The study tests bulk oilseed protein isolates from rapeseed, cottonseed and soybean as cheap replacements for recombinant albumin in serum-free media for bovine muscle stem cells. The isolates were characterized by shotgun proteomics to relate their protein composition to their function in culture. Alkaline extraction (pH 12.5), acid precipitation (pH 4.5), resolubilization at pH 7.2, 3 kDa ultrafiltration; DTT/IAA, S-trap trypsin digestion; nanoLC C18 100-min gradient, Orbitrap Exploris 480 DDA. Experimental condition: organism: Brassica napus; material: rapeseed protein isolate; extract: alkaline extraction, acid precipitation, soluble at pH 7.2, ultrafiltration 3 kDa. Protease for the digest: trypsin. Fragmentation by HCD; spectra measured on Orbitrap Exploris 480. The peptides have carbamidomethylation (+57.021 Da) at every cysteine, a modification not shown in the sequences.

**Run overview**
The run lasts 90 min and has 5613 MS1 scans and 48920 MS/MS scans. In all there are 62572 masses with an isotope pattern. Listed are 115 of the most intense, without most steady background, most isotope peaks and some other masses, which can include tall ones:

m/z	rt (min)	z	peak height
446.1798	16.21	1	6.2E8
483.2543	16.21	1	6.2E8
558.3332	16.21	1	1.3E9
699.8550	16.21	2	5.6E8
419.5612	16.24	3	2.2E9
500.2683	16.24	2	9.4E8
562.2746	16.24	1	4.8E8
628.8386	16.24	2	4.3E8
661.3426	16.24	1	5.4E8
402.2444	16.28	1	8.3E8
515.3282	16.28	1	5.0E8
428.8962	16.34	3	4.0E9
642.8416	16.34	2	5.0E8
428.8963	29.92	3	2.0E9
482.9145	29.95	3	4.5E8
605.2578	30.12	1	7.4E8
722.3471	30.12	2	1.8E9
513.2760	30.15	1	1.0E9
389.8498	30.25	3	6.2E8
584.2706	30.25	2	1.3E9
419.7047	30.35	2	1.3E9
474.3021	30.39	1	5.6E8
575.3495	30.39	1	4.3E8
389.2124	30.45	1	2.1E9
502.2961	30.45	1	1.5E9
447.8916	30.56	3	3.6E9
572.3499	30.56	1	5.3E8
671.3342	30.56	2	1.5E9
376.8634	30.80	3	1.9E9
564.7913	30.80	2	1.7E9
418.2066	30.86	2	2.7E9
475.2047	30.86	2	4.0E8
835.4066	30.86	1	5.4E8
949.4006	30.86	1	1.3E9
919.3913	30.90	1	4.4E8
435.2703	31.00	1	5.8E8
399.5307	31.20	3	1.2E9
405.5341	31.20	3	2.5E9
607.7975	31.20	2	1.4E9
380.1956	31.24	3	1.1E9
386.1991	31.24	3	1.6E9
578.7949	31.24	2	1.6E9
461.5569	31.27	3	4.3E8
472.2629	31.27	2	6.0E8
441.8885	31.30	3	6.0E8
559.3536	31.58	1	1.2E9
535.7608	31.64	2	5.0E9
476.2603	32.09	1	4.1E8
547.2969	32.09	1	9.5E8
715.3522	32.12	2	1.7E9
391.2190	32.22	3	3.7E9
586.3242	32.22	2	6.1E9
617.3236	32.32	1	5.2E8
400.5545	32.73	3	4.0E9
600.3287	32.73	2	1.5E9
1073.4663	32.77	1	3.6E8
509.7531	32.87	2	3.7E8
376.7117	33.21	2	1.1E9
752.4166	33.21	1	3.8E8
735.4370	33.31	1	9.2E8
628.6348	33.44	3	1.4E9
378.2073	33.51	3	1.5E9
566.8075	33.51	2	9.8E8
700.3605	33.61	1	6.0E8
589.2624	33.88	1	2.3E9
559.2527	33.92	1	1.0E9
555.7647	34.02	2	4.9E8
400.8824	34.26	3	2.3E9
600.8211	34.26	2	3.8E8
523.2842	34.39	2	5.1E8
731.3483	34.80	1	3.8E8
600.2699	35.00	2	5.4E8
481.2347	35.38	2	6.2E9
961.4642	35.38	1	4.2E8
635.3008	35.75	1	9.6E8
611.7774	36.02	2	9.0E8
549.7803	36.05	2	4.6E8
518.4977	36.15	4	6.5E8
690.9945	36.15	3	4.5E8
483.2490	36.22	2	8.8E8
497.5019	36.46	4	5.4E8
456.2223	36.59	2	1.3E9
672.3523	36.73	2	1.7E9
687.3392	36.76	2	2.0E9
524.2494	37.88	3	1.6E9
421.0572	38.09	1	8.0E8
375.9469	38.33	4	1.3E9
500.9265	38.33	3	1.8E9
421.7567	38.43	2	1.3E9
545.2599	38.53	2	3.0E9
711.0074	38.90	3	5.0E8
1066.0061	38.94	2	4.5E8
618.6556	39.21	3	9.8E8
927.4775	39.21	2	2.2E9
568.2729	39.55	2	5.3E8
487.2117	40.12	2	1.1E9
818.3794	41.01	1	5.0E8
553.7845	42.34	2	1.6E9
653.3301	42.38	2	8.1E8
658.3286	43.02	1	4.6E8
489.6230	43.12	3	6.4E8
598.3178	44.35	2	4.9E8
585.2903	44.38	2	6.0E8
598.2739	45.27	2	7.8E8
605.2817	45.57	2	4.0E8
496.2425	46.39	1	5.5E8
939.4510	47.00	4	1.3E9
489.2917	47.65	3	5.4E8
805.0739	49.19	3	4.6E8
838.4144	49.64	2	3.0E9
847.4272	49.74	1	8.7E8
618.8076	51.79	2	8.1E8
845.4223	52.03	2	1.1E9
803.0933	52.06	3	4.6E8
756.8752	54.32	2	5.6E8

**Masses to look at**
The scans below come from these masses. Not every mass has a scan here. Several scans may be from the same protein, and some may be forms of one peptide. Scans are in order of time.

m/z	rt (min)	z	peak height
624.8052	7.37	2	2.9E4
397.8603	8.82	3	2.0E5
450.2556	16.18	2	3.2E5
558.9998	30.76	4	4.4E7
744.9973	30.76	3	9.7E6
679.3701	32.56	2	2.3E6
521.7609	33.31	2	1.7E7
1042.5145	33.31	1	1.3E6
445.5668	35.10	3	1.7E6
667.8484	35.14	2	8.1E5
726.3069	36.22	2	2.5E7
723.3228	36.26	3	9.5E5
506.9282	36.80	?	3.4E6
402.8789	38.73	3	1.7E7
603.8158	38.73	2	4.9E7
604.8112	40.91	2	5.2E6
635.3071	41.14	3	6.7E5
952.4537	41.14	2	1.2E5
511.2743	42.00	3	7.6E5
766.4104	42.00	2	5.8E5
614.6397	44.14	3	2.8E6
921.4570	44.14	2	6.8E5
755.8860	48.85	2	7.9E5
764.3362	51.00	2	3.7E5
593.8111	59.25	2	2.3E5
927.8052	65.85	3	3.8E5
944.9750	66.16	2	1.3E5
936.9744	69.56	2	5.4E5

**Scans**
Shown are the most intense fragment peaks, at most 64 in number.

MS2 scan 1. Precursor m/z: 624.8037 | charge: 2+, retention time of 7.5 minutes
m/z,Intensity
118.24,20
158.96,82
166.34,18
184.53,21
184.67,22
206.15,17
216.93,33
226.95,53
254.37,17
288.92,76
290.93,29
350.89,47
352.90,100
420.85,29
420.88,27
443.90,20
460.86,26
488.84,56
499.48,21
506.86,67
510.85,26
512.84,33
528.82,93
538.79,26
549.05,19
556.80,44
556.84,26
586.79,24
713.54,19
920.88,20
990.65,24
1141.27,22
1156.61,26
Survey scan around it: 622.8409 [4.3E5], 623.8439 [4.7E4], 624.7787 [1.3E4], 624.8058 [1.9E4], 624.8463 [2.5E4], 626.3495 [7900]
Peak identities: nothing assigned
Top hit: unknown

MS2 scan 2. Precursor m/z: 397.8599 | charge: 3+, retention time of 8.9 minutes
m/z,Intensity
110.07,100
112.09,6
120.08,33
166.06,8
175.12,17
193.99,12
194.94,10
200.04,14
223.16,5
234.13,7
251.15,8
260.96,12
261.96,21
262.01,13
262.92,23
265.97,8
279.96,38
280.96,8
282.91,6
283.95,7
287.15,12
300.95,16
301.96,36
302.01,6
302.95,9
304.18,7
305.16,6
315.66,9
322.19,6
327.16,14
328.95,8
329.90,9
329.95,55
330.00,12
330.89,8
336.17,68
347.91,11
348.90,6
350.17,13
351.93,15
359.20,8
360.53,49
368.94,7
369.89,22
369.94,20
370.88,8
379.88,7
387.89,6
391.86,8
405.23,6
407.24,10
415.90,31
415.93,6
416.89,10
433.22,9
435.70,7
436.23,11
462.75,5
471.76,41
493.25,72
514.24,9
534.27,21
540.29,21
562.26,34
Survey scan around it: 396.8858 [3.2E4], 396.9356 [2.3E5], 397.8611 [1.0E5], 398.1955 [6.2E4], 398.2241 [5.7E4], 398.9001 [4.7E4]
Peak identities: 175.12 (y1 +R) | 322.19 (y2 +F) | 436.23 (y3 +N) | 493.25 (y4 +G) | 315.66 (y5^2+ +H) | 304.18 (b2 +FR) | 433.22 (b3 +E) | 562.26 (b4 +E) | 350.17 (b5^2+ +H) | 435.70 (b7^2+ +GN) | 305.16 (y2-NH3) | 514.24 (y8-NH3^2+) | 287.15 (b2-NH3) | 405.23 (a3) | 534.27 (a4) | 391.86 (parent-H2O^3+) | 110.07 (immonium H) | 112.09 (immonium R-NH3) | 120.08 (immonium F)
Top hit: FREEHGNFR - near certain, 99%
From: Vicilin GC72-A (P09799, Gossypium hirsutum)

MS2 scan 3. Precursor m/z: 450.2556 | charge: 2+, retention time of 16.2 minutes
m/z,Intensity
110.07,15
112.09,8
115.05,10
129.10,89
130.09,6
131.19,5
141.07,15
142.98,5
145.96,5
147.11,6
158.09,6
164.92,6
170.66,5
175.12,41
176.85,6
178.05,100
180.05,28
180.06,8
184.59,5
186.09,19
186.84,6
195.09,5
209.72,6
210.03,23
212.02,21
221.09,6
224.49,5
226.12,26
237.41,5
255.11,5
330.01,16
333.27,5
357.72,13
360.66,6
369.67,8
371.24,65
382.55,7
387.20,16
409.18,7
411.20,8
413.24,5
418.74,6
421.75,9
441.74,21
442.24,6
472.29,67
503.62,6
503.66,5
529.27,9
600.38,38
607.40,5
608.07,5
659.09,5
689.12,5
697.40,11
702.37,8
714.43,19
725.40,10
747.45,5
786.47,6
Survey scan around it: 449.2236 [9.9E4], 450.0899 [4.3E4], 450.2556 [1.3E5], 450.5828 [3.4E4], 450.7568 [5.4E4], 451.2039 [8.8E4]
Peak identities: 175.12 (y1 +R) | 371.24 (y3 +PV) | 472.29 (y4 +T) | 600.38 (y5 +K) | 714.43 (y6 +N) | 357.72 (y6^2+) | 421.75 (y8^2+ +GA) | 115.05 (b2 +GG) | 186.09 (b3 +A) | 529.27 (b6 +NKT) | 725.40 (b8 +PV) | 697.40 (y6-NH3) | 411.20 (b5-NH3) | 158.09 (a3) | 441.74 (parent-NH3^2+) | 112.09 (immonium R-NH3)
Top hit: GGANKTPVR - near certain, 99%
From: Epithiospecifier protein (HID58_091312, A0ABQ7XCJ1)

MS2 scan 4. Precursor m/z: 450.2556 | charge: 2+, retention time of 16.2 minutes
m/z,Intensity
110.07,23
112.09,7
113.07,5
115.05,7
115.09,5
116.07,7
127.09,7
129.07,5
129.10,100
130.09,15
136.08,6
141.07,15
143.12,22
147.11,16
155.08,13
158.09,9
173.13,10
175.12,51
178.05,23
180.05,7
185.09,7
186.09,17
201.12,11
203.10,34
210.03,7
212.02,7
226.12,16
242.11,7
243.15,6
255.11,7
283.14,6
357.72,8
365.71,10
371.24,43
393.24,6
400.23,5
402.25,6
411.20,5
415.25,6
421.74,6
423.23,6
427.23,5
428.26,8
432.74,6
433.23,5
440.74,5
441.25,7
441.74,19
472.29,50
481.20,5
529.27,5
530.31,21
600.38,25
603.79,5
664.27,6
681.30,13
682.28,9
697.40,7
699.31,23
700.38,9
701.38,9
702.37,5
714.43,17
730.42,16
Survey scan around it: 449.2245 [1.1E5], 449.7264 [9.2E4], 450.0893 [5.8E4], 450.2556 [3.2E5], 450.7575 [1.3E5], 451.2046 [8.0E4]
Same precursor as scan 3 and at about the same time. Shared peaks include scan 3's b6, y1, y3, y4, y5, y6, y6^2+ and y8^2+.
Peak identities: 175.12 (y1 +R) | 371.24 (y3 +PV) | 472.29 (y4 +T) | 600.38 (y5 +K) | 714.43 (y6 +N) | 357.72 (y6^2+) | 393.24 (y7^2+ +A) | 421.74 (y8^2+ +G) | 115.05 (b2 +GG) | 186.09 (b3 +A) | 529.27 (b6 +NKT) | 697.40 (y6-NH3) | 411.20 (b5-NH3) | 158.09 (a3) | 441.25 (parent-H2O^2+) | 441.74 (parent-NH3^2+) | 112.09 (immonium R-NH3)
Top hit: GGANKTPVR - near certain, 99%
From: Epithiospecifier protein (HID58_091312, A0ABQ7XCJ1)

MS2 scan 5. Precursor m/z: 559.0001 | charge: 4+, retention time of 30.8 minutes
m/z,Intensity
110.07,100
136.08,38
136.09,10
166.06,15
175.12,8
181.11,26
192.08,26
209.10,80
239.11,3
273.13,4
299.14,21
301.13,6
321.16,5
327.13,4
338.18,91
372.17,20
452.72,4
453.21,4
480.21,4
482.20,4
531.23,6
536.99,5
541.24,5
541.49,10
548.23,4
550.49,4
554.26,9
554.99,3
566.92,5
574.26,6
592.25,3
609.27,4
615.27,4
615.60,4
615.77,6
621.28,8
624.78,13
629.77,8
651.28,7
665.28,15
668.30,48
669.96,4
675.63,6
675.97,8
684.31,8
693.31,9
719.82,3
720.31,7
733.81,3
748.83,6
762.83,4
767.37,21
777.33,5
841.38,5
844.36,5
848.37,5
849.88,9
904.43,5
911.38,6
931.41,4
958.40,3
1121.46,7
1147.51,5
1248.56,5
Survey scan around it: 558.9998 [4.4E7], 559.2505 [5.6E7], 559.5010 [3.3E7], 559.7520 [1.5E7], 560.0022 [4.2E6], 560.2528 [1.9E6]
Peak identities: 175.12 (y1 +R) | 338.18 (y2 +Y) | 453.21 (y3 +D) | 554.26 (y4 +T) | 668.30 (y5 +N) | 767.37 (y6 +V) | 904.43 (y7 +H) | 452.72 (y7^2+) | 1147.51 (y10 +GGE) | 574.26 (y10^2+) | 1248.56 (y11 +T) | 624.78 (y11^2+) | 693.31 (y12^2+ +H) | 849.88 (y15^2+ +GQQ) | 566.92 (y15^3+) | 931.41 (y16^2+ +Y) | 621.28 (y16^3+) | 675.63 (y17^3+ +Y) | 541.24 (y18^4+ +H) | 209.10 (b2 +AH) | 372.17 (b3 +Y) | 592.25 (b5 +YG) | 720.31 (b6 +Q) | 848.37 (b7 +Q) | 665.28 (b12^2+) | 733.81 (b13^2+ +H) | 321.16 (y2-NH3) | 651.28 (y5-NH3) | 684.31 (y12-H2O^2+) | 748.83 (y13-NH3^2+) | 841.38 (y15-NH3^2+) | 181.11 (a2) | 239.11 (internal HT) | 273.13 (internal HY-CO) | 299.14 (internal YY-CO) | 301.13 (internal HY) | 327.13 (internal YY) | 110.07 (immonium H) | 136.08 (immonium Y) | 541.49 (y18^4+ iso1) | 675.97 (y17^3+ iso1)
Top hit: AHYYGQQHTGGEHVNTDYR - near certain, 99%
From: Oleosin (BnaA03g47170D, C3S7G3)

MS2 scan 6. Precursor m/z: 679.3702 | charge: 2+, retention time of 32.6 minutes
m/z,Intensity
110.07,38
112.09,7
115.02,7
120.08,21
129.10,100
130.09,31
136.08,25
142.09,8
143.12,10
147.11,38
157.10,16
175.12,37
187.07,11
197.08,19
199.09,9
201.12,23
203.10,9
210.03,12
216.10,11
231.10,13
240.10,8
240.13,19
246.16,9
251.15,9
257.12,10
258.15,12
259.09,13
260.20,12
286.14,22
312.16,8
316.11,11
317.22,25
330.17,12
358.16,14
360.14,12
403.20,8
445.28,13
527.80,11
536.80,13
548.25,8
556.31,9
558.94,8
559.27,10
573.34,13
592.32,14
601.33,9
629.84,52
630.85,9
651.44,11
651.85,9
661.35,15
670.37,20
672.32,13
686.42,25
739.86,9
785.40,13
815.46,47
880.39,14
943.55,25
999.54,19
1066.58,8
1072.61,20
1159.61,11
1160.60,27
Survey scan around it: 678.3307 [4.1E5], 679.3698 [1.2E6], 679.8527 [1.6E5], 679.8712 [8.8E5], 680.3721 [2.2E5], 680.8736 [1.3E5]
Peak identities: 147.11 (y1 +K) | 260.20 (y2 +L) | 317.22 (y3 +G) | 445.28 (y4 +Q) | 573.34 (y5 +Q) | 686.42 (y6 +I) | 815.46 (y7 +E) | 943.55 (y8 +K) | 1072.61 (y9 +E) | 536.80 (y9^2+) | 601.33 (y10^2+ +E) | 629.84 (y11^2+ +G) | 157.10 (b2 +VG) | 286.14 (b3 +E) | 672.32 (b6 +EKE) | 785.40 (b7 +I) | 130.09 (y1-NH3) | 556.31 (y5-NH3) | 527.80 (y9-H2O^2+) | 592.32 (y10-H2O^2+) | 129.10 (a2) | 258.15 (a3) | 670.37 (parent-H2O^2+) | 187.07 (internal GE) | 231.10 (internal EE-CO) | 257.12 (internal QQ) | 259.09 (internal EE) | 316.11 (internal GEE)
Top hit: VGEEKEIQQGLK - near certain, 99%
From: peptidylprolyl isomerase (HID58_054382, A0ABQ8AIB0)

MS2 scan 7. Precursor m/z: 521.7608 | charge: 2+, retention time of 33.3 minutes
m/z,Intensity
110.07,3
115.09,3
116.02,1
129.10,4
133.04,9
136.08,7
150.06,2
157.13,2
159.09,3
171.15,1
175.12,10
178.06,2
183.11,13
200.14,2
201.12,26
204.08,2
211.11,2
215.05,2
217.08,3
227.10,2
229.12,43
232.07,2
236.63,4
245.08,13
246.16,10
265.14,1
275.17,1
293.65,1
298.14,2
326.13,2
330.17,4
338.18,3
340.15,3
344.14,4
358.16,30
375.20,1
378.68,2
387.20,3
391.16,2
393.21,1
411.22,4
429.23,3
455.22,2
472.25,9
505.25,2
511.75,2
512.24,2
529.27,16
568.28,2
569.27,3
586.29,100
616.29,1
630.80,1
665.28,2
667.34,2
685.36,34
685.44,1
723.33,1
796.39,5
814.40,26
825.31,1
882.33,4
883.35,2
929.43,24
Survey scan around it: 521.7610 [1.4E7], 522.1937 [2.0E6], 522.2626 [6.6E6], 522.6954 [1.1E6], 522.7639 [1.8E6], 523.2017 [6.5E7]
Peak identities: 175.12 (y1 +R) | 246.16 (y2 +A) | 375.20 (y3 +E) | 472.25 (y4 +P) | 529.27 (y5 +G) | 265.14 (y5^2+) | 586.29 (y6 +G) | 293.65 (y6^2+) | 685.36 (y7 +V) | 814.40 (y8 +E) | 929.43 (y9 +D) | 229.12 (b2 +LD) | 358.16 (b3 +E) | 455.22 (y4-NH3) | 512.24 (y5-NH3) | 568.28 (y6-H2O) | 569.27 (y6-NH3) | 796.39 (y8-H2O) | 211.11 (b2-H2O) | 340.15 (b3-H2O) | 201.12 (a2) | 330.17 (a3) | 217.08 (internal DE-CO) | 227.10 (internal PE) | 245.08 (internal DE) | 298.14 (internal PEA) | 326.13 (internal DEV-H2O) | 344.14 (internal DEV)
Top hit: LDEVGGPEAR - near certain, 99%
From: Epithiospecifier protein (HID58_091312, A0ABQ7XCJ1)

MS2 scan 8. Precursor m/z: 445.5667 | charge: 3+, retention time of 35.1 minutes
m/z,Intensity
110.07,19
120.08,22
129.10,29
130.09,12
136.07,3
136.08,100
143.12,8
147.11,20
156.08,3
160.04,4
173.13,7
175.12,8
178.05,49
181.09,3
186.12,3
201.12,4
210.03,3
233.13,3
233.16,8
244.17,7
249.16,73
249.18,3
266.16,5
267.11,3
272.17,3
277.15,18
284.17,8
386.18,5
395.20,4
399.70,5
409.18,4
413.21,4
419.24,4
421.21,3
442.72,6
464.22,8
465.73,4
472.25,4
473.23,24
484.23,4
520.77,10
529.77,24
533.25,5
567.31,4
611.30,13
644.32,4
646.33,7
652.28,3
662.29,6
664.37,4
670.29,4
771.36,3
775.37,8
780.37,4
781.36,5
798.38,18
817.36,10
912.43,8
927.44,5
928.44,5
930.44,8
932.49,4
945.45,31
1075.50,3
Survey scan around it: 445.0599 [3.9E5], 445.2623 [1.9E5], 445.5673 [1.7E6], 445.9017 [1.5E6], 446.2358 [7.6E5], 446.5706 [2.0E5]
Peak identities: 147.11 (y1 +K) | 284.17 (y2 +H) | 413.21 (y3 +E) | 798.38 (y7) | 399.70 (y7^2+) | 945.45 (y8 +F) | 473.23 (y8^2+) | 529.77 (y9^2+ +I) | 611.30 (y10^2+ +Y) | 277.15 (b2 +LY) | 129.10 (y1-H2O) | 130.09 (y1-NH3) | 266.16 (y2-H2O) | 395.20 (y3-H2O) | 780.37 (y7-H2O) | 781.36 (y7-NH3) | 927.44 (y8-H2O) | 464.22 (y8-H2O^2+) | 520.77 (y9-H2O^2+) | 249.16 (a2) | 267.11 (internal EH) | 386.18 (internal GGRD) | 110.07 (immonium H) | 120.08 (immonium F) | 136.08 (immonium Y) | 928.44 (y8-H2O iso1)
Top hit: LYIFGGRDEHK - near certain, 99%
From: Epithiospecifier protein (HID58_091312, A0ABQ7XCJ1)

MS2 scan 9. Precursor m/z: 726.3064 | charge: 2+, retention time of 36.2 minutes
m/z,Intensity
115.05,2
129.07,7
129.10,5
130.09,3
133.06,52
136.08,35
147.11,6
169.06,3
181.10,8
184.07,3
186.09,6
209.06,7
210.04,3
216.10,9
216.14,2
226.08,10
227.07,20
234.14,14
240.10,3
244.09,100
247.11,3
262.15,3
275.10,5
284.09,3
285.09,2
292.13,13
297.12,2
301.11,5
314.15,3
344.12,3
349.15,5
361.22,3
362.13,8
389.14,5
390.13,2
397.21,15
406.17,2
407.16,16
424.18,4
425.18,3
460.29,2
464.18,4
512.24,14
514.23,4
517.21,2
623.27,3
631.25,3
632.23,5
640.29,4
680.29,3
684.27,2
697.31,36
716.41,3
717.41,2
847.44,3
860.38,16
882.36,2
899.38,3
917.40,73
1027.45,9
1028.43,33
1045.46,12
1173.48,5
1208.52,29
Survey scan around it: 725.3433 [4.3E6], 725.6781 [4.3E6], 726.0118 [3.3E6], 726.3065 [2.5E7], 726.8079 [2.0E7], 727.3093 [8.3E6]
Peak identities: 147.11 (y1 +K) | 234.14 (y2 +S) | 397.21 (y3 +Y) | 512.24 (y4 +D) | 640.29 (y5 +Q) | 697.31 (y6 +G) | 860.38 (y7 +Y) | 917.40 (y8 +G) | 1045.46 (y9 +Q) | 1208.52 (y10 +Y) | 244.09 (b2 +DQ) | 407.16 (b3 +Y) | 129.10 (y1-H2O) | 130.09 (y1-NH3) | 216.14 (y2-H2O) | 623.27 (y5-NH3) | 680.29 (y6-NH3) | 899.38 (y8-H2O) | 1027.45 (y9-H2O) | 1028.43 (y9-NH3) | 514.23 (y9-H2O^2+) | 226.08 (b2-H2O) | 227.07 (b2-NH3) | 389.14 (b3-H2O) | 390.13 (b3-NH3) | 517.21 (b4-H2O) | 216.10 (a2) | 186.09 (internal QG) | 292.13 (internal QY) | 301.11 (internal GQD) | 349.15 (internal YQG) | 406.17 (internal QGYG) | 464.18 (internal YGQD) | 136.08 (immonium Y)
Top hit: DQYQGYGQDYSK - near certain, 99%
From: Oleosin (BnaA03g47170D, C3S7G3)

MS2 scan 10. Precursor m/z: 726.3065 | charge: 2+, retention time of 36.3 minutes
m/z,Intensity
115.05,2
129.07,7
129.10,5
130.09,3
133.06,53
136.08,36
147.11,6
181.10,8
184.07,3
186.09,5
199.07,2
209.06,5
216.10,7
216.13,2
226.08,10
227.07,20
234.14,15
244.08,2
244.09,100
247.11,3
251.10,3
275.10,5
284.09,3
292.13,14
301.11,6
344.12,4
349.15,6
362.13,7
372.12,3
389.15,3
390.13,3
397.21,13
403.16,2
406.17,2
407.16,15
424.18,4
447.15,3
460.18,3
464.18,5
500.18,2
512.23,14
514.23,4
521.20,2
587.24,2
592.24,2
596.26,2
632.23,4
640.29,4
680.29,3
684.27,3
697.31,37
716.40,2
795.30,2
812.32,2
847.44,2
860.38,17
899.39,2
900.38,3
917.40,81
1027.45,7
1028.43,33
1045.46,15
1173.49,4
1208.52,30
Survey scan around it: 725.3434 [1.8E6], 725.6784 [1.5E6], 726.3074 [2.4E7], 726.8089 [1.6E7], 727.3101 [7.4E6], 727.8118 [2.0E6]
The same precursor as scan 9 and at about the same time. The peaks in common include scan 9's y3, y4, y5, y6, y7, y8, y9 and y10.
Peak identities: 147.11 (y1 +K) | 234.14 (y2 +S) | 397.21 (y3 +Y) | 512.23 (y4 +D) | 640.29 (y5 +Q) | 697.31 (y6 +G) | 860.38 (y7 +Y) | 917.40 (y8 +G) | 1045.46 (y9 +Q) | 1208.52 (y10 +Y) | 244.09 (b2 +DQ) | 407.16 (b3 +Y) | 592.24 (b5 +QG) | 812.32 (b7 +YG) | 129.10 (y1-H2O) | 130.09 (y1-NH3) | 216.13 (y2-H2O) | 680.29 (y6-NH3) | 899.39 (y8-H2O) | 900.38 (y8-NH3) | 1027.45 (y9-H2O) | 1028.43 (y9-NH3) | 514.23 (y9-H2O^2+) | 596.26 (y10-NH3^2+) | 226.08 (b2-H2O) | 227.07 (b2-NH3) | 389.15 (b3-H2O) | 390.13 (b3-NH3) | 795.30 (b7-NH3) | 216.10 (a2) | 186.09 (internal QG) | 251.10 (internal YS) | 292.13 (internal QY) | 301.11 (internal GQD) | 349.15 (internal YQG) | 406.17 (internal QGYG) | 464.18 (internal YGQD) | 136.08 (immonium Y)
Top hit: DQYQGYGQDYSK - near certain, 99%
From: Oleosin (BnaA03g47170D, C3S7G3)

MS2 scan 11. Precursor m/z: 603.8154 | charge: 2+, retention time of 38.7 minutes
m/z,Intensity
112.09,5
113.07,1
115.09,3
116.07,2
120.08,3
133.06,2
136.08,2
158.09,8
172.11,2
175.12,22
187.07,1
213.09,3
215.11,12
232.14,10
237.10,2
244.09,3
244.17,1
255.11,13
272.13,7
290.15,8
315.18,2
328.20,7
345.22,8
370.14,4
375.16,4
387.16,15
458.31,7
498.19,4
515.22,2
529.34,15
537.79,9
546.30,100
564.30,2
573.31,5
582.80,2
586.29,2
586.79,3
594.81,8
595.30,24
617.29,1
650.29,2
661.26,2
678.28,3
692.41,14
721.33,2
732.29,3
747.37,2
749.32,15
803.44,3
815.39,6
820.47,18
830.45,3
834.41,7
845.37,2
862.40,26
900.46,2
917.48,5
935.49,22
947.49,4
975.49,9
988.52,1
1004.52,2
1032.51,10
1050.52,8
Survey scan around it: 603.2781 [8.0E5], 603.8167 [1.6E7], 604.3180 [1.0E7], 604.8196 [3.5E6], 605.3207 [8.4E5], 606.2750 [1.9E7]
Peak identities: 175.12 (y1 +R) | 232.14 (y2 +G) | 345.22 (y3 +I) | 458.31 (y4 +I) | 529.34 (y5 +A) | 692.41 (y6 +Y) | 820.47 (y7 +Q) | 935.49 (y8 +D) | 546.30 (y9^2+ +R) | 272.13 (b2 +DR) | 387.16 (b3 +D) | 515.22 (b4 +Q) | 678.28 (b5 +Y) | 749.32 (b6 +A) | 375.16 (b6^2+) | 862.40 (b7 +I) | 975.49 (b8 +I) | 1032.51 (b9 +G) | 158.09 (y1-NH3) | 215.11 (y2-NH3) | 328.20 (y3-NH3) | 803.44 (y7-NH3) | 917.48 (y8-H2O) | 537.79 (y9-NH3^2+) | 255.11 (b2-NH3) | 370.14 (b3-NH3) | 498.19 (b4-NH3) | 661.26 (b5-NH3) | 732.29 (b6-NH3) | 845.37 (b7-NH3) | 650.29 (a5) | 721.33 (a6) | 834.41 (a7) | 947.49 (a8) | 1004.52 (a9) | 594.81 (parent-H2O^2+) | 595.30 (parent-NH3^2+) | 244.09 (internal DQ) | 112.09 (immonium R-NH3) | 136.08 (immonium Y)
Top hit: DRDQYAIIGR - near certain, 99%
From: Oleosin (BnaA03g47170D, C3S7G3)

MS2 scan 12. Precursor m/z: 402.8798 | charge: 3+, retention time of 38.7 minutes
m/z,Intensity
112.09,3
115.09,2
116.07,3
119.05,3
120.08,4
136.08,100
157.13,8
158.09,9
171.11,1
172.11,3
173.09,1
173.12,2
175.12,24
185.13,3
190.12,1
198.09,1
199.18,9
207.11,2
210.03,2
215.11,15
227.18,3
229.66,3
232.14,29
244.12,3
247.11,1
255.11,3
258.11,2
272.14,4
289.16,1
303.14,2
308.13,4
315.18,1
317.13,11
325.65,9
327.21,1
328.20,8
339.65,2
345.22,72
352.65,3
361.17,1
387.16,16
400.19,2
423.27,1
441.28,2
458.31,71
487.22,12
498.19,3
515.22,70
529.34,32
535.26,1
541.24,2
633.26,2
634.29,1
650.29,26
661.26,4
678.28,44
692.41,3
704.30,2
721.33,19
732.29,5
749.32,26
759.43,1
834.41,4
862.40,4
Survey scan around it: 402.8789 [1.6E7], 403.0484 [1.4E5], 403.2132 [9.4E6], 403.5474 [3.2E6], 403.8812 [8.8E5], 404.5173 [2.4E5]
Same neutral mass as scan 11, at another charge and at about the same time. Recurring here: scan 11's b6, b7, y1, y2, y3, y4, y5 and y6.
Peak identities: 175.12 (y1 +R) | 232.14 (y2 +G) | 345.22 (y3 +I) | 173.12 (y3^2+) | 458.31 (y4 +I) | 229.66 (y4^2+) | 529.34 (y5 +A) | 692.41 (y6 +Y) | 272.14 (b2 +DR) | 387.16 (b3 +D) | 515.22 (b4 +Q) | 258.11 (b4^2+) | 678.28 (b5 +Y) | 339.65 (b5^2+) | 749.32 (b6 +A) | 862.40 (b7 +I) | 158.09 (y1-NH3) | 215.11 (y2-NH3) | 327.21 (y3-H2O) | 328.20 (y3-NH3) | 441.28 (y4-NH3) | 255.11 (b2-NH3) | 498.19 (b4-NH3) | 661.26 (b5-NH3) | 732.29 (b6-NH3) | 487.22 (a4) | 650.29 (a5) | 721.33 (a6) | 834.41 (a7) | 157.13 (internal AI-CO) | 171.11 (internal IG) | 185.13 (internal AI) | 199.18 (internal II-CO) | 227.18 (internal II) | 400.19 (internal RDQ) | 112.09 (immonium R-NH3) | 136.08 (immonium Y)
Top hit: DRDQYAIIGR - near certain, 99%
From: Oleosin (BnaA03g47170D, C3S7G3)

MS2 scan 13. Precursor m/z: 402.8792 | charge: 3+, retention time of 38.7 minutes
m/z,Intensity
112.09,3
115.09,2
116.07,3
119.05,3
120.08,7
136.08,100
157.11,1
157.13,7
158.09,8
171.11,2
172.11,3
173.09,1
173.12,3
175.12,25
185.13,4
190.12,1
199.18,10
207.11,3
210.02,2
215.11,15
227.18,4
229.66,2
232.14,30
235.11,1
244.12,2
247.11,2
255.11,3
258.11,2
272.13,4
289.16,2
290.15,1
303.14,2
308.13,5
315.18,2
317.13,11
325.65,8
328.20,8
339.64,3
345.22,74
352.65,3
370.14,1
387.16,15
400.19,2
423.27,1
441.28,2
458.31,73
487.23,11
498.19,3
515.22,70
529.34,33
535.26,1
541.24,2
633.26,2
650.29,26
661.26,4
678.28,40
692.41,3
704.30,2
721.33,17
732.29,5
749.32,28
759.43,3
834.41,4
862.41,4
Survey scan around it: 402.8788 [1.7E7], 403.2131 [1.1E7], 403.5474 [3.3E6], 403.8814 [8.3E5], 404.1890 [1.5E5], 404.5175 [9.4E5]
Same neutral mass as scan 11, at another charge and at about the same time. The peaks in common include scan 11's b6, b7, y1, y2, y3, y4, y5 and y6.
Peak identities: 175.12 (y1 +R) | 232.14 (y2 +G) | 345.22 (y3 +I) | 173.12 (y3^2+) | 458.31 (y4 +I) | 229.66 (y4^2+) | 529.34 (y5 +A) | 692.41 (y6 +Y) | 272.13 (b2 +DR) | 387.16 (b3 +D) | 515.22 (b4 +Q) | 258.11 (b4^2+) | 678.28 (b5 +Y) | 339.64 (b5^2+) | 749.32 (b6 +A) | 862.41 (b7 +I) | 157.11 (y1-H2O) | 158.09 (y1-NH3) | 215.11 (y2-NH3) | 328.20 (y3-NH3) | 441.28 (y4-NH3) | 255.11 (b2-NH3) | 370.14 (b3-NH3) | 498.19 (b4-NH3) | 661.26 (b5-NH3) | 732.29 (b6-NH3) | 487.23 (a4) | 650.29 (a5) | 721.33 (a6) | 834.41 (a7) | 157.13 (internal AI-CO) | 171.11 (internal IG) | 185.13 (internal AI) | 199.18 (internal II-CO) | 207.11 (internal YA-CO) | 227.18 (internal II) | 235.11 (internal YA) | 400.19 (internal RDQ) | 112.09 (immonium R-NH3) | 136.08 (immonium Y)
Top hit: DRDQYAIIGR - near certain, 99%
From: Oleosin (BnaA03g47170D, C3S7G3)

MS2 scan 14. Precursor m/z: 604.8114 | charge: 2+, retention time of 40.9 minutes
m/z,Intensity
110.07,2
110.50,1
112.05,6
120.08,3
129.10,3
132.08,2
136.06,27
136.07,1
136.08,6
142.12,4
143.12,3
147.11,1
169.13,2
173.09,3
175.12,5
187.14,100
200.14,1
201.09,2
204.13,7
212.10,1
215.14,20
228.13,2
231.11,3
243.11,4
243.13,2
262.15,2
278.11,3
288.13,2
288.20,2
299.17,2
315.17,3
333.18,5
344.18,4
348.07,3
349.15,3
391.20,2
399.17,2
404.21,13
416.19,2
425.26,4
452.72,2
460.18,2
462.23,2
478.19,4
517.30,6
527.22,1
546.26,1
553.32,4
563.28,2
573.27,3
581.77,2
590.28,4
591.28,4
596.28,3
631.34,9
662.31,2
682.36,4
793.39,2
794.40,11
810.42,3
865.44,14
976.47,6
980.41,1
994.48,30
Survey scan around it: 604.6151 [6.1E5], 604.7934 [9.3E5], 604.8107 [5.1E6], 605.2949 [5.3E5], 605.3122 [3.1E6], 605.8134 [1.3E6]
Peak identities: 147.11 (y1 +K) | 204.13 (y2 +G) | 333.18 (y3 +E) | 404.21 (y4 +A) | 517.30 (y5 +I) | 631.34 (y6 +N) | 794.40 (y7 +Y) | 865.44 (y8 +A) | 994.48 (y9 +E) | 215.14 (b2 +TI) | 344.18 (b3 +E) | 129.10 (y1-H2O) | 315.17 (y3-H2O) | 976.47 (y9-H2O) | 187.14 (a2) | 173.09 (internal EA-CO) | 200.14 (internal NI-CO) | 201.09 (internal EA) | 228.13 (internal NI) | 243.13 (internal IE) | 278.11 (internal YN) | 299.17 (internal NIA) | 349.15 (internal AYN) | 391.20 (internal YNI) | 462.23 (internal AYNI) | 478.19 (internal EAYN) | 136.08 (immonium Y)
Top hit: TIEAYNIAEGK - near certain, 99%
From: Epithiospecifier protein (HID58_091312, A0ABQ7XCJ1)

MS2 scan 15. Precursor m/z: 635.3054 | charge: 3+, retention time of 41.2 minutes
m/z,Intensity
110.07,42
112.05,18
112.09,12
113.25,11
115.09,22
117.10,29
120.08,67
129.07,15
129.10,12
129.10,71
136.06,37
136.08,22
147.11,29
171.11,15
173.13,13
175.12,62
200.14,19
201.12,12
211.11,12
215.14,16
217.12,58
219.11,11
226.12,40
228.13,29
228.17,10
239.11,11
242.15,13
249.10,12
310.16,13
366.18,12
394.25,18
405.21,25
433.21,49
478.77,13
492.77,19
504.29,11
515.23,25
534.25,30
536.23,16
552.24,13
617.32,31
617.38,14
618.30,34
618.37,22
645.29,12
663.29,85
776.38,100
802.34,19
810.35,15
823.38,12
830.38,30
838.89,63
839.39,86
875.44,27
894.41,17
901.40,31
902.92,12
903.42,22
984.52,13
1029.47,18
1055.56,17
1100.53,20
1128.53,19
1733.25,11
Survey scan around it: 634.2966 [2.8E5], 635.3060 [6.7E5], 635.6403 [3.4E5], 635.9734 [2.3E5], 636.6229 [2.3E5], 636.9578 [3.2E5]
Peak identities: 175.12 (y1 +R) | 405.21 (y3 +TE) | 534.25 (y4 +E) | 663.29 (y5 +E) | 776.38 (y6 +I) | 875.44 (y7 +V) | 838.89 (y13^2+) | 902.92 (y14^2+ +Q) | 228.13 (b2 +VQ) | 901.40 (b7) | 1029.47 (b8 +Q) | 515.23 (b8^2+) | 1128.53 (b9 +V) | 645.29 (y5-H2O) | 830.38 (y13-NH3^2+) | 894.41 (y14-NH3^2+) | 211.11 (b2-NH3) | 200.14 (a2) | 1100.53 (a9) | 112.09 (immonium R-NH3) | 839.39 (y13^2+ iso1) | 903.42 (y14^2+ iso1)
Top hit: VQCRPMEQVIEETER - near certain, 99%
From: SIT4 phosphatase-associated family protein (HID58_064269, A0ABQ7Z9H5)

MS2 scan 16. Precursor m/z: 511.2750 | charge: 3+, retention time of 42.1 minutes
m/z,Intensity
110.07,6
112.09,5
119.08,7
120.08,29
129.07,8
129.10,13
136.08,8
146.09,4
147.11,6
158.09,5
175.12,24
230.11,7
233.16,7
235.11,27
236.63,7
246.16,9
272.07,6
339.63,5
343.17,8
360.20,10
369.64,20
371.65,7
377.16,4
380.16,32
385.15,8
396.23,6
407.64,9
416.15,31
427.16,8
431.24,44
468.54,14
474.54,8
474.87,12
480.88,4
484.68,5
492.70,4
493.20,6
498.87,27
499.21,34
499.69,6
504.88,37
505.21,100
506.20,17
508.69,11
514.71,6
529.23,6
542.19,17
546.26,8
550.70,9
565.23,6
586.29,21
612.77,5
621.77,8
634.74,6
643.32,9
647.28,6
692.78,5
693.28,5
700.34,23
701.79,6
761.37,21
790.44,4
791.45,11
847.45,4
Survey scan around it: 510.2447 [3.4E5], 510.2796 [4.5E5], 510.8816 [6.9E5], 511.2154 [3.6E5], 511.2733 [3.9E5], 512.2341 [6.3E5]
Compared with scan 7, the neutral mass is about 489.30 Da heavier. The peaks in common include that scan's y1, y2 and y6. Shifted by that mass: scan 7's b3 to 847.45 (b7 here).
Peak identities: 175.12 (y1 +R) | 246.16 (y2 +A) | 236.63 (y4^2+ +PE) | 586.29 (y6 +GG) | 847.45 (b7) | 158.09 (y1-NH3) | 233.16 (a2) | 112.09 (immonium R-NH3) | 120.08 (immonium F)
Top hit: FLTKLDEVGGPEAR - very likely, 90%
From: Epithiospecifier protein (HID58_091312, A0ABQ7XCJ1)

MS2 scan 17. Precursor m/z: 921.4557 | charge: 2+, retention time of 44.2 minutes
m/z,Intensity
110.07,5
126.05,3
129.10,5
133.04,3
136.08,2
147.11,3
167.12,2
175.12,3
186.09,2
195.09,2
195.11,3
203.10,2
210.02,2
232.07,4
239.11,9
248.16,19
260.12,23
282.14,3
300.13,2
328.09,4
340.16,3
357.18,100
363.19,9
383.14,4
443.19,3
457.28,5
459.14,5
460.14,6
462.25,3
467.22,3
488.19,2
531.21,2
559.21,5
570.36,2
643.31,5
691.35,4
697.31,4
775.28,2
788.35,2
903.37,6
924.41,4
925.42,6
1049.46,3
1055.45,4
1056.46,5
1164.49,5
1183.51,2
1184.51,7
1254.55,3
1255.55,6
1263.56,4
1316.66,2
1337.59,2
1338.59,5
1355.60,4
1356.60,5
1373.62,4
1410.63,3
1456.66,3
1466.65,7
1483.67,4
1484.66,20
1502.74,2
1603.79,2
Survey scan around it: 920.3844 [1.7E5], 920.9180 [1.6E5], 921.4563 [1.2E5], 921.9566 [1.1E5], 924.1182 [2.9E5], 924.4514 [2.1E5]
Peak identities: 147.11 (y1 +K) | 457.28 (y4 +PNV) | 570.36 (y5 +L) | 1316.66 (y13) | 1502.74 (y14 +W) | 1603.79 (y15 +T) | 239.11 (b2 +TH) | 340.16 (b3 +T) | 129.10 (y1-H2O) | 110.07 (immonium H)
Top hit: THTWSIETGSGDLPNVK - very likely, 90%
From: Epithiospecifier protein (HID58_091312, A0ABQ7XCJ1)

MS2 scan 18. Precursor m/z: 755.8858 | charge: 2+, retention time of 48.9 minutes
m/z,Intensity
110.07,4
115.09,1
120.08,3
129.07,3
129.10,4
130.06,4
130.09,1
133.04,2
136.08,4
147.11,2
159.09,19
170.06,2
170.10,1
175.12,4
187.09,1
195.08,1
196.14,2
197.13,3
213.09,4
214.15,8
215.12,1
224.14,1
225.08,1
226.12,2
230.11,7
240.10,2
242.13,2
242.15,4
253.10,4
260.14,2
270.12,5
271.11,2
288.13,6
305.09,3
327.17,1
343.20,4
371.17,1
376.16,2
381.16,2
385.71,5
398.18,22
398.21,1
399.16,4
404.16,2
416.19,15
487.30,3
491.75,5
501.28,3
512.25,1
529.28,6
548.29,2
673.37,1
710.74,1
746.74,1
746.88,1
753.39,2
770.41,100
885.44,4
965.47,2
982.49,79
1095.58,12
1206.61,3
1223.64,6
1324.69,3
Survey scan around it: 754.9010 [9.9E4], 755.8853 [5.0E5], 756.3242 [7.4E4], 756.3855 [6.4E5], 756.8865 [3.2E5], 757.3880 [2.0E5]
Peak identities: 175.12 (y1 +R) | 487.30 (y4 +QLA) | 673.37 (y6 +GE) | 770.41 (y7 +P) | 385.71 (y7^2+) | 885.44 (y8 +D) | 982.49 (y9 +P) | 491.75 (y9^2+) | 1095.58 (y10 +L) | 548.29 (y10^2+) | 1223.64 (y11 +Q) | 1324.69 (y12 +T) | 288.13 (b2 +WT) | 416.19 (b3 +Q) | 529.28 (b4 +L) | 753.39 (y7-NH3) | 965.47 (y9-NH3) | 1206.61 (y11-NH3) | 270.12 (b2-H2O) | 398.18 (b3-H2O) | 399.16 (b3-NH3) | 512.25 (b4-NH3) | 260.14 (a2) | 501.28 (a4) | 746.88 (parent-H2O^2+) | 213.09 (internal PD) | 214.15 (internal QL-CO) | 230.11 (internal TQ) | 242.15 (internal QL) | 343.20 (internal TQL) | 159.09 (immonium W)
Top hit: WTQLPDPGEQLAR - near certain, 99%
From: a variant or close relative of Epithiospecifier protein (HID58_091312, A0ABQ7XCJ1)

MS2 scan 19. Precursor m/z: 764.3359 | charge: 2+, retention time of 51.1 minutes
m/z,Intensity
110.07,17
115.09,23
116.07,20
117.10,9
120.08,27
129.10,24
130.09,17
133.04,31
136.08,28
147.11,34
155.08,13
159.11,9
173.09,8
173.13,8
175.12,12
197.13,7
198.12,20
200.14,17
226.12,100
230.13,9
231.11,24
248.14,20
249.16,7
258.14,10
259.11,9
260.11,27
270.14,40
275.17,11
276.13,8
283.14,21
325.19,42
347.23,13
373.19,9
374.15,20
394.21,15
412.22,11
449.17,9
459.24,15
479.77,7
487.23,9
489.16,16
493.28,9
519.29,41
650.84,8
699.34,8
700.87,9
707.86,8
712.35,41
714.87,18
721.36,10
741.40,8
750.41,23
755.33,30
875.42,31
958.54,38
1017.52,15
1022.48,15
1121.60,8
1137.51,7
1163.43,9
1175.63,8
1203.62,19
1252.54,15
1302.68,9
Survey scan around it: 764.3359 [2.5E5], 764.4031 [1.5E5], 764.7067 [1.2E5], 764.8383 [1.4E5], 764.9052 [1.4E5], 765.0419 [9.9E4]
Peak identities: 147.11 (y1 +K) | 347.23 (y3 +TV) | 712.35 (y6 +SYD) | 875.42 (y7 +Y) | 1022.48 (y8 +F) | 1137.51 (y9 +D) | 1252.54 (y10 +D) | 276.13 (b2 +QF) | 129.10 (y1-H2O) | 130.09 (y1-NH3) | 259.11 (b2-NH3) | 489.16 (b4-NH3) | 1163.43 (b9-H2O) | 248.14 (a2) | 755.33 (parent-H2O^2+) | 120.08 (immonium F) | 136.08 (immonium Y)
Top hit: QFDDFYSYDTVK - near certain, 99%
From: Epithiospecifier protein (HID58_091312, A0ABQ7XCJ1)

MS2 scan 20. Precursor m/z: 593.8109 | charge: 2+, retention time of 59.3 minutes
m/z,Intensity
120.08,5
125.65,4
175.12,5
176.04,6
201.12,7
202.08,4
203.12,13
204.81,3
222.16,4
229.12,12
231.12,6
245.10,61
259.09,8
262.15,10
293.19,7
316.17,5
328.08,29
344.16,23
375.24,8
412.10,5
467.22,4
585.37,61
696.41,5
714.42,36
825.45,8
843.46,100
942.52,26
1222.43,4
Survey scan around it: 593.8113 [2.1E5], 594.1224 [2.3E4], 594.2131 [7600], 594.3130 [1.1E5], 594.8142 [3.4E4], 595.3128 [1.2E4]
Peak identities: 175.12 (y1 +R) | 262.15 (y2 +S) | 375.24 (y3 +L) | 585.37 (y5 +PI) | 293.19 (y5^2+) | 714.42 (y6 +E) | 843.46 (y7 +E) | 942.52 (y8 +V) | 245.10 (b2 +[+42.0106]-AM) | 344.16 (b3 +V) | 696.41 (y6-H2O) | 825.45 (y7-H2O) | 316.17 (a3) | 201.12 (internal LS) | 203.12 (internal MV-CO) | 229.12 (internal VE) | 231.12 (internal MV) | 259.09 (internal EE)
Top hit: [+42.0106]-AMVEEPILSR - near certain, 99%
From: SIT4 phosphatase-associated family protein (HID58_064269, A0ABQ7Z9H5)

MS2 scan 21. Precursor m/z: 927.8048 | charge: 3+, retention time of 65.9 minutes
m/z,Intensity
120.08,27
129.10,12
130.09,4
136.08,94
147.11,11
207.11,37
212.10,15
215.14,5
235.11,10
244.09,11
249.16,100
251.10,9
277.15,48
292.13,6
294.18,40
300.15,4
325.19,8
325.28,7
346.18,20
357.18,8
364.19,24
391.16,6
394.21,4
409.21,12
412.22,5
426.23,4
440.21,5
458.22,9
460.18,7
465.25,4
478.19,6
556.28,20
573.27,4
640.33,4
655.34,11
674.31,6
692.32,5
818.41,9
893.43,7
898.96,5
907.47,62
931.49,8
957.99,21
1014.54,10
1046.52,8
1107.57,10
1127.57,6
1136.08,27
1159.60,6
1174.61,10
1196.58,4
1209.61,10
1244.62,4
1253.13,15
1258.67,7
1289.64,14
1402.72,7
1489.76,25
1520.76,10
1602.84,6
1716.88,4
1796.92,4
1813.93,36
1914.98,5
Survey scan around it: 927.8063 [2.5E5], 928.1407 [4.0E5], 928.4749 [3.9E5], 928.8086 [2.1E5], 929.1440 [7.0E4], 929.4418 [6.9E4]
Peak identities: 147.11 (y1 +K) | 294.18 (y2 +F) | 409.21 (y3 +D) | 556.28 (y4 +F) | 655.34 (y5 +V) | 818.41 (y6 +Y) | 931.49 (y7 +L) | 1046.52 (y8 +D) | 1174.61 (y9 +K) | 1289.64 (y10 +D) | 1402.72 (y11 +I) | 1489.76 (y12 +S) | 1602.84 (y13 +I) | 1716.88 (y14 +N) | 1813.93 (y15 +P) | 907.47 (y15^2+) | 1914.98 (y16 +T) | 957.99 (y16^2+) | 1014.54 (y17^2+ +L) | 1107.57 (y19^2+ +GE) | 1136.08 (y20^2+ +G) | 1209.61 (y21^2+ +F) | 1253.13 (y22^2+ +S) | 277.15 (b2 +LY) | 364.19 (b3 +S) | 1244.62 (b22^2+) | 129.10 (y1-H2O) | 130.09 (y1-NH3) | 1796.92 (y15-NH3) | 898.96 (y15-NH3^2+) | 1127.57 (y20-NH3^2+) | 346.18 (b3-H2O) | 249.16 (a2) | 207.11 (internal SF-CO) | 212.10 (internal PN) | 215.14 (internal LT) | 235.11 (internal SF) | 244.09 (internal GGE) | 251.10 (internal YS) | 292.13 (internal SFG) | 300.15 (internal GEL) | 325.19 (internal PNI) | 357.18 (internal GGEL) | 391.16 (internal FGGE) | 412.22 (internal PNIS) | 426.23 (internal LTPN) | 640.33 (internal PNISID) | 120.08 (immonium F) | 136.08 (immonium Y)
Top hit: LYSFGGELTPNISIDKDLYVFDFK - near certain, 99%
From: Epithiospecifier protein (HID58_091312, A0ABQ7XCJ1)

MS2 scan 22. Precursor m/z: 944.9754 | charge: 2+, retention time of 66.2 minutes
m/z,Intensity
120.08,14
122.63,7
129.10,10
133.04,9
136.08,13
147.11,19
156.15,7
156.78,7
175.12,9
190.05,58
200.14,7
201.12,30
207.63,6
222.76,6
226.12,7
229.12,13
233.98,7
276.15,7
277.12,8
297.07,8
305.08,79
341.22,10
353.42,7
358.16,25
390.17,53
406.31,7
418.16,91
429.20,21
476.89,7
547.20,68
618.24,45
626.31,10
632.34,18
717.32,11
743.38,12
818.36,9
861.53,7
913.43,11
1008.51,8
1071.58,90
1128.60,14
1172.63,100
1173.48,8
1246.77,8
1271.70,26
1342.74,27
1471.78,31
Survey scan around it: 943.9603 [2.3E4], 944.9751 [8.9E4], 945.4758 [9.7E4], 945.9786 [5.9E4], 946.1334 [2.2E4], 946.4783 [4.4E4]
Peak identities: 147.11 (y1 +K) | 632.34 (y5) | 1071.58 (y9) | 1172.63 (y10 +T) | 1271.70 (y11 +V) | 1342.74 (y12 +A) | 1471.78 (y13 +E) | 190.05 (b1 +[+42.0106]-M[+15.9949]) | 305.08 (b2 +D) | 418.16 (b3 +I) | 547.20 (b4 +E) | 618.24 (b5 +A) | 717.32 (b6 +V) | 818.36 (b7 +T) | 129.10 (y1-H2O) | 743.38 (y6-NH3) | 390.17 (a3) | 201.12 (internal VT) | 229.12 (internal DI) | 358.16 (internal DIE) | 429.20 (internal DIEA) | 626.31 (internal PTLQGE)
Top hit: [+42.0106]-M[+15.9949]DIEAVTPTLQGEWIK - near certain, 99%
From: Epithiospecifier protein (HID58_091312, A0ABQ7XCJ1)

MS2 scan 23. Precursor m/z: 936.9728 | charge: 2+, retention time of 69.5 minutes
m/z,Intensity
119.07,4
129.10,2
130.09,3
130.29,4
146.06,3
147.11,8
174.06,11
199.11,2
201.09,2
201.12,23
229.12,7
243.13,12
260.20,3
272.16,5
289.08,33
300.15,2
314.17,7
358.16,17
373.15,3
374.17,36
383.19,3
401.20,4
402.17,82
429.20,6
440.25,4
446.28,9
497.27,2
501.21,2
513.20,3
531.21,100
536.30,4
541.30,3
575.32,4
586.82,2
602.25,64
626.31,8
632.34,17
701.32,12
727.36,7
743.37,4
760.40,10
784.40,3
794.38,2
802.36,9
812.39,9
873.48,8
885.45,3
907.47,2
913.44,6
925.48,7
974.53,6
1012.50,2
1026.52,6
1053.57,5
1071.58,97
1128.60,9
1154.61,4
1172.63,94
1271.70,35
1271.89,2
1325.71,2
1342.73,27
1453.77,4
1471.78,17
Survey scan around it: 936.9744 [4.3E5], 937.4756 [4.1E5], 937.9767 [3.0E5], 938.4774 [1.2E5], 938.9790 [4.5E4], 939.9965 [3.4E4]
Relative to scan 22, this peptide measures about 16.01 Da lighter. The peaks in common include that scan's y1, y5, y9, y10, y11, y12 and y13. Shifted by that mass: that scan's b3 to 402.17, b4 to 531.21, b5 to 602.25, b6 to 701.32, b7 to 802.36.
Peak identities: 147.11 (y1 +K) | 260.20 (y2 +I) | 446.28 (y3 +W) | 575.32 (y4 +E) | 632.34 (y5 +G) | 760.40 (y6 +Q) | 873.48 (y7 +L) | 974.53 (y8 +T) | 1071.58 (y9 +P) | 536.30 (y9^2+) | 1172.63 (y10 +T) | 586.82 (y10^2+) | 1271.70 (y11 +V) | 1342.73 (y12 +A) | 1471.78 (y13 +E) | 174.06 (b1 +[+42.0106]-M) | 289.08 (b2 +D) | 402.17 (b3 +I) | 531.21 (b4 +E) | 602.25 (b5 +A) | 701.32 (b6 +V) | 802.36 (b7 +T) | 129.10 (y1-H2O) | 130.09 (y1-NH3) | 743.37 (y6-NH3) | 1053.57 (y9-H2O) | 1154.61 (y10-H2O) | 1325.71 (y12-NH3) | 1453.77 (y13-H2O) | 513.20 (b4-H2O) | 146.06 (a1) | 374.17 (a3) | 199.11 (internal TP) | 201.09 (internal EA) | 201.12 (internal VT) | 229.12 (internal DI) | 243.13 (internal IE) | 272.16 (internal AVT) | 300.15 (internal EAV) | 314.17 (internal IEA) | 358.16 (internal DIE) | 373.15 (internal GEW) | 401.20 (internal EAVT) | 429.20 (internal DIEA) | 440.25 (internal PTLQ) | 497.27 (internal PTLQG) | 501.21 (internal QGEW) | 626.31 (internal PTLQGE)
Top hit: [+42.0106]-MDIEAVTPTLQGEWIK - near certain, 99%
From: Epithiospecifier protein (HID58_091312, A0ABQ7XCJ1)

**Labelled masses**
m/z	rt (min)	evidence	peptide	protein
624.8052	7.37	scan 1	unknown	-
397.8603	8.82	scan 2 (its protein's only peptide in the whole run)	FREEHGNFR	Vicilin GC72-A (P09799) (rests on one peptide)
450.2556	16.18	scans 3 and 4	GGANKTPVR	Epithiospecifier protein (A0ABQ7XCJ1)
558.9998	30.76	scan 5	AHYYGQQHTGGEHVNTDYR	Oleosin (C3S7G3)
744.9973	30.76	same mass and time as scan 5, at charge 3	AHYYGQQHTGGEHVNTDYR	Oleosin (C3S7G3)
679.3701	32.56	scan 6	VGEEKEIQQGLK	peptidylprolyl isomerase (A0ABQ8AIB0)
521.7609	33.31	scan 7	LDEVGGPEAR	Epithiospecifier protein (A0ABQ7XCJ1)
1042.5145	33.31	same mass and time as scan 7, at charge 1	LDEVGGPEAR	Epithiospecifier protein (A0ABQ7XCJ1)
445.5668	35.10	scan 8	LYIFGGRDEHK	Epithiospecifier protein (A0ABQ7XCJ1)
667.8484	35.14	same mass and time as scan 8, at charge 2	LYIFGGRDEHK	Epithiospecifier protein (A0ABQ7XCJ1)
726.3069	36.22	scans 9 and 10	DQYQGYGQDYSK	Oleosin (C3S7G3)
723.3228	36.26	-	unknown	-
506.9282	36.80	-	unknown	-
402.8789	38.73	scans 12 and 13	DRDQYAIIGR	Oleosin (C3S7G3)
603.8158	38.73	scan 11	DRDQYAIIGR	Oleosin (C3S7G3)
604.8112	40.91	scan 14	TIEAYNIAEGK	Epithiospecifier protein (A0ABQ7XCJ1)
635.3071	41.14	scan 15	VQCRPMEQVIEETER	SIT4 phosphatase-associated family protein (A0ABQ7Z9H5)
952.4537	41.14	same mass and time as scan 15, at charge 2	VQCRPMEQVIEETER	SIT4 phosphatase-associated family protein (A0ABQ7Z9H5)
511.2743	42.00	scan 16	FLTKLDEVGGPEAR	Epithiospecifier protein (A0ABQ7XCJ1)
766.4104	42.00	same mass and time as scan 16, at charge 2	FLTKLDEVGGPEAR	Epithiospecifier protein (A0ABQ7XCJ1)
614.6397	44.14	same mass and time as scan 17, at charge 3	THTWSIETGSGDLPNVK	Epithiospecifier protein (A0ABQ7XCJ1)
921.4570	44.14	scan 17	THTWSIETGSGDLPNVK	Epithiospecifier protein (A0ABQ7XCJ1)
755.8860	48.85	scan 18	WTQLPDPGEQLAR	a variant or close relative of Epithiospecifier protein (A0ABQ7XCJ1)
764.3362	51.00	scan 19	QFDDFYSYDTVK	Epithiospecifier protein (A0ABQ7XCJ1)
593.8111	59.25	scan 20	[+42.0106]-AMVEEPILSR	SIT4 phosphatase-associated family protein (A0ABQ7Z9H5)
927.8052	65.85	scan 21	LYSFGGELTPNISIDKDLYVFDFK	Epithiospecifier protein (A0ABQ7XCJ1)
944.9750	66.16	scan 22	[+42.0106]-M[+15.9949]DIEAVTPTLQGEWIK	Epithiospecifier protein (A0ABQ7XCJ1)
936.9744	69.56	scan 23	[+42.0106]-MDIEAVTPTLQGEWIK	Epithiospecifier protein (A0ABQ7XCJ1)

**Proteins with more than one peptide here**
- Scans 3, 4, 7, 8, 14, 16, 17, 18, 19, 21, 22 and 23: 10 peptides of Epithiospecifier protein (HID58_091312, A0ABQ7XCJ1) or of its close relatives.
- Scans 5, 9, 10, 11, 12 and 13: 3 peptides of Oleosin (BnaA03g47170D, C3S7G3). These scans cover residues 23-44 and 154-172 of its 183 residues.
- Scans 15 and 20: 2 peptides of SIT4 phosphatase-associated family protein (HID58_064269, A0ABQ7Z9H5). These scans cover residues 2-11 and 58-72 of its 961 residues.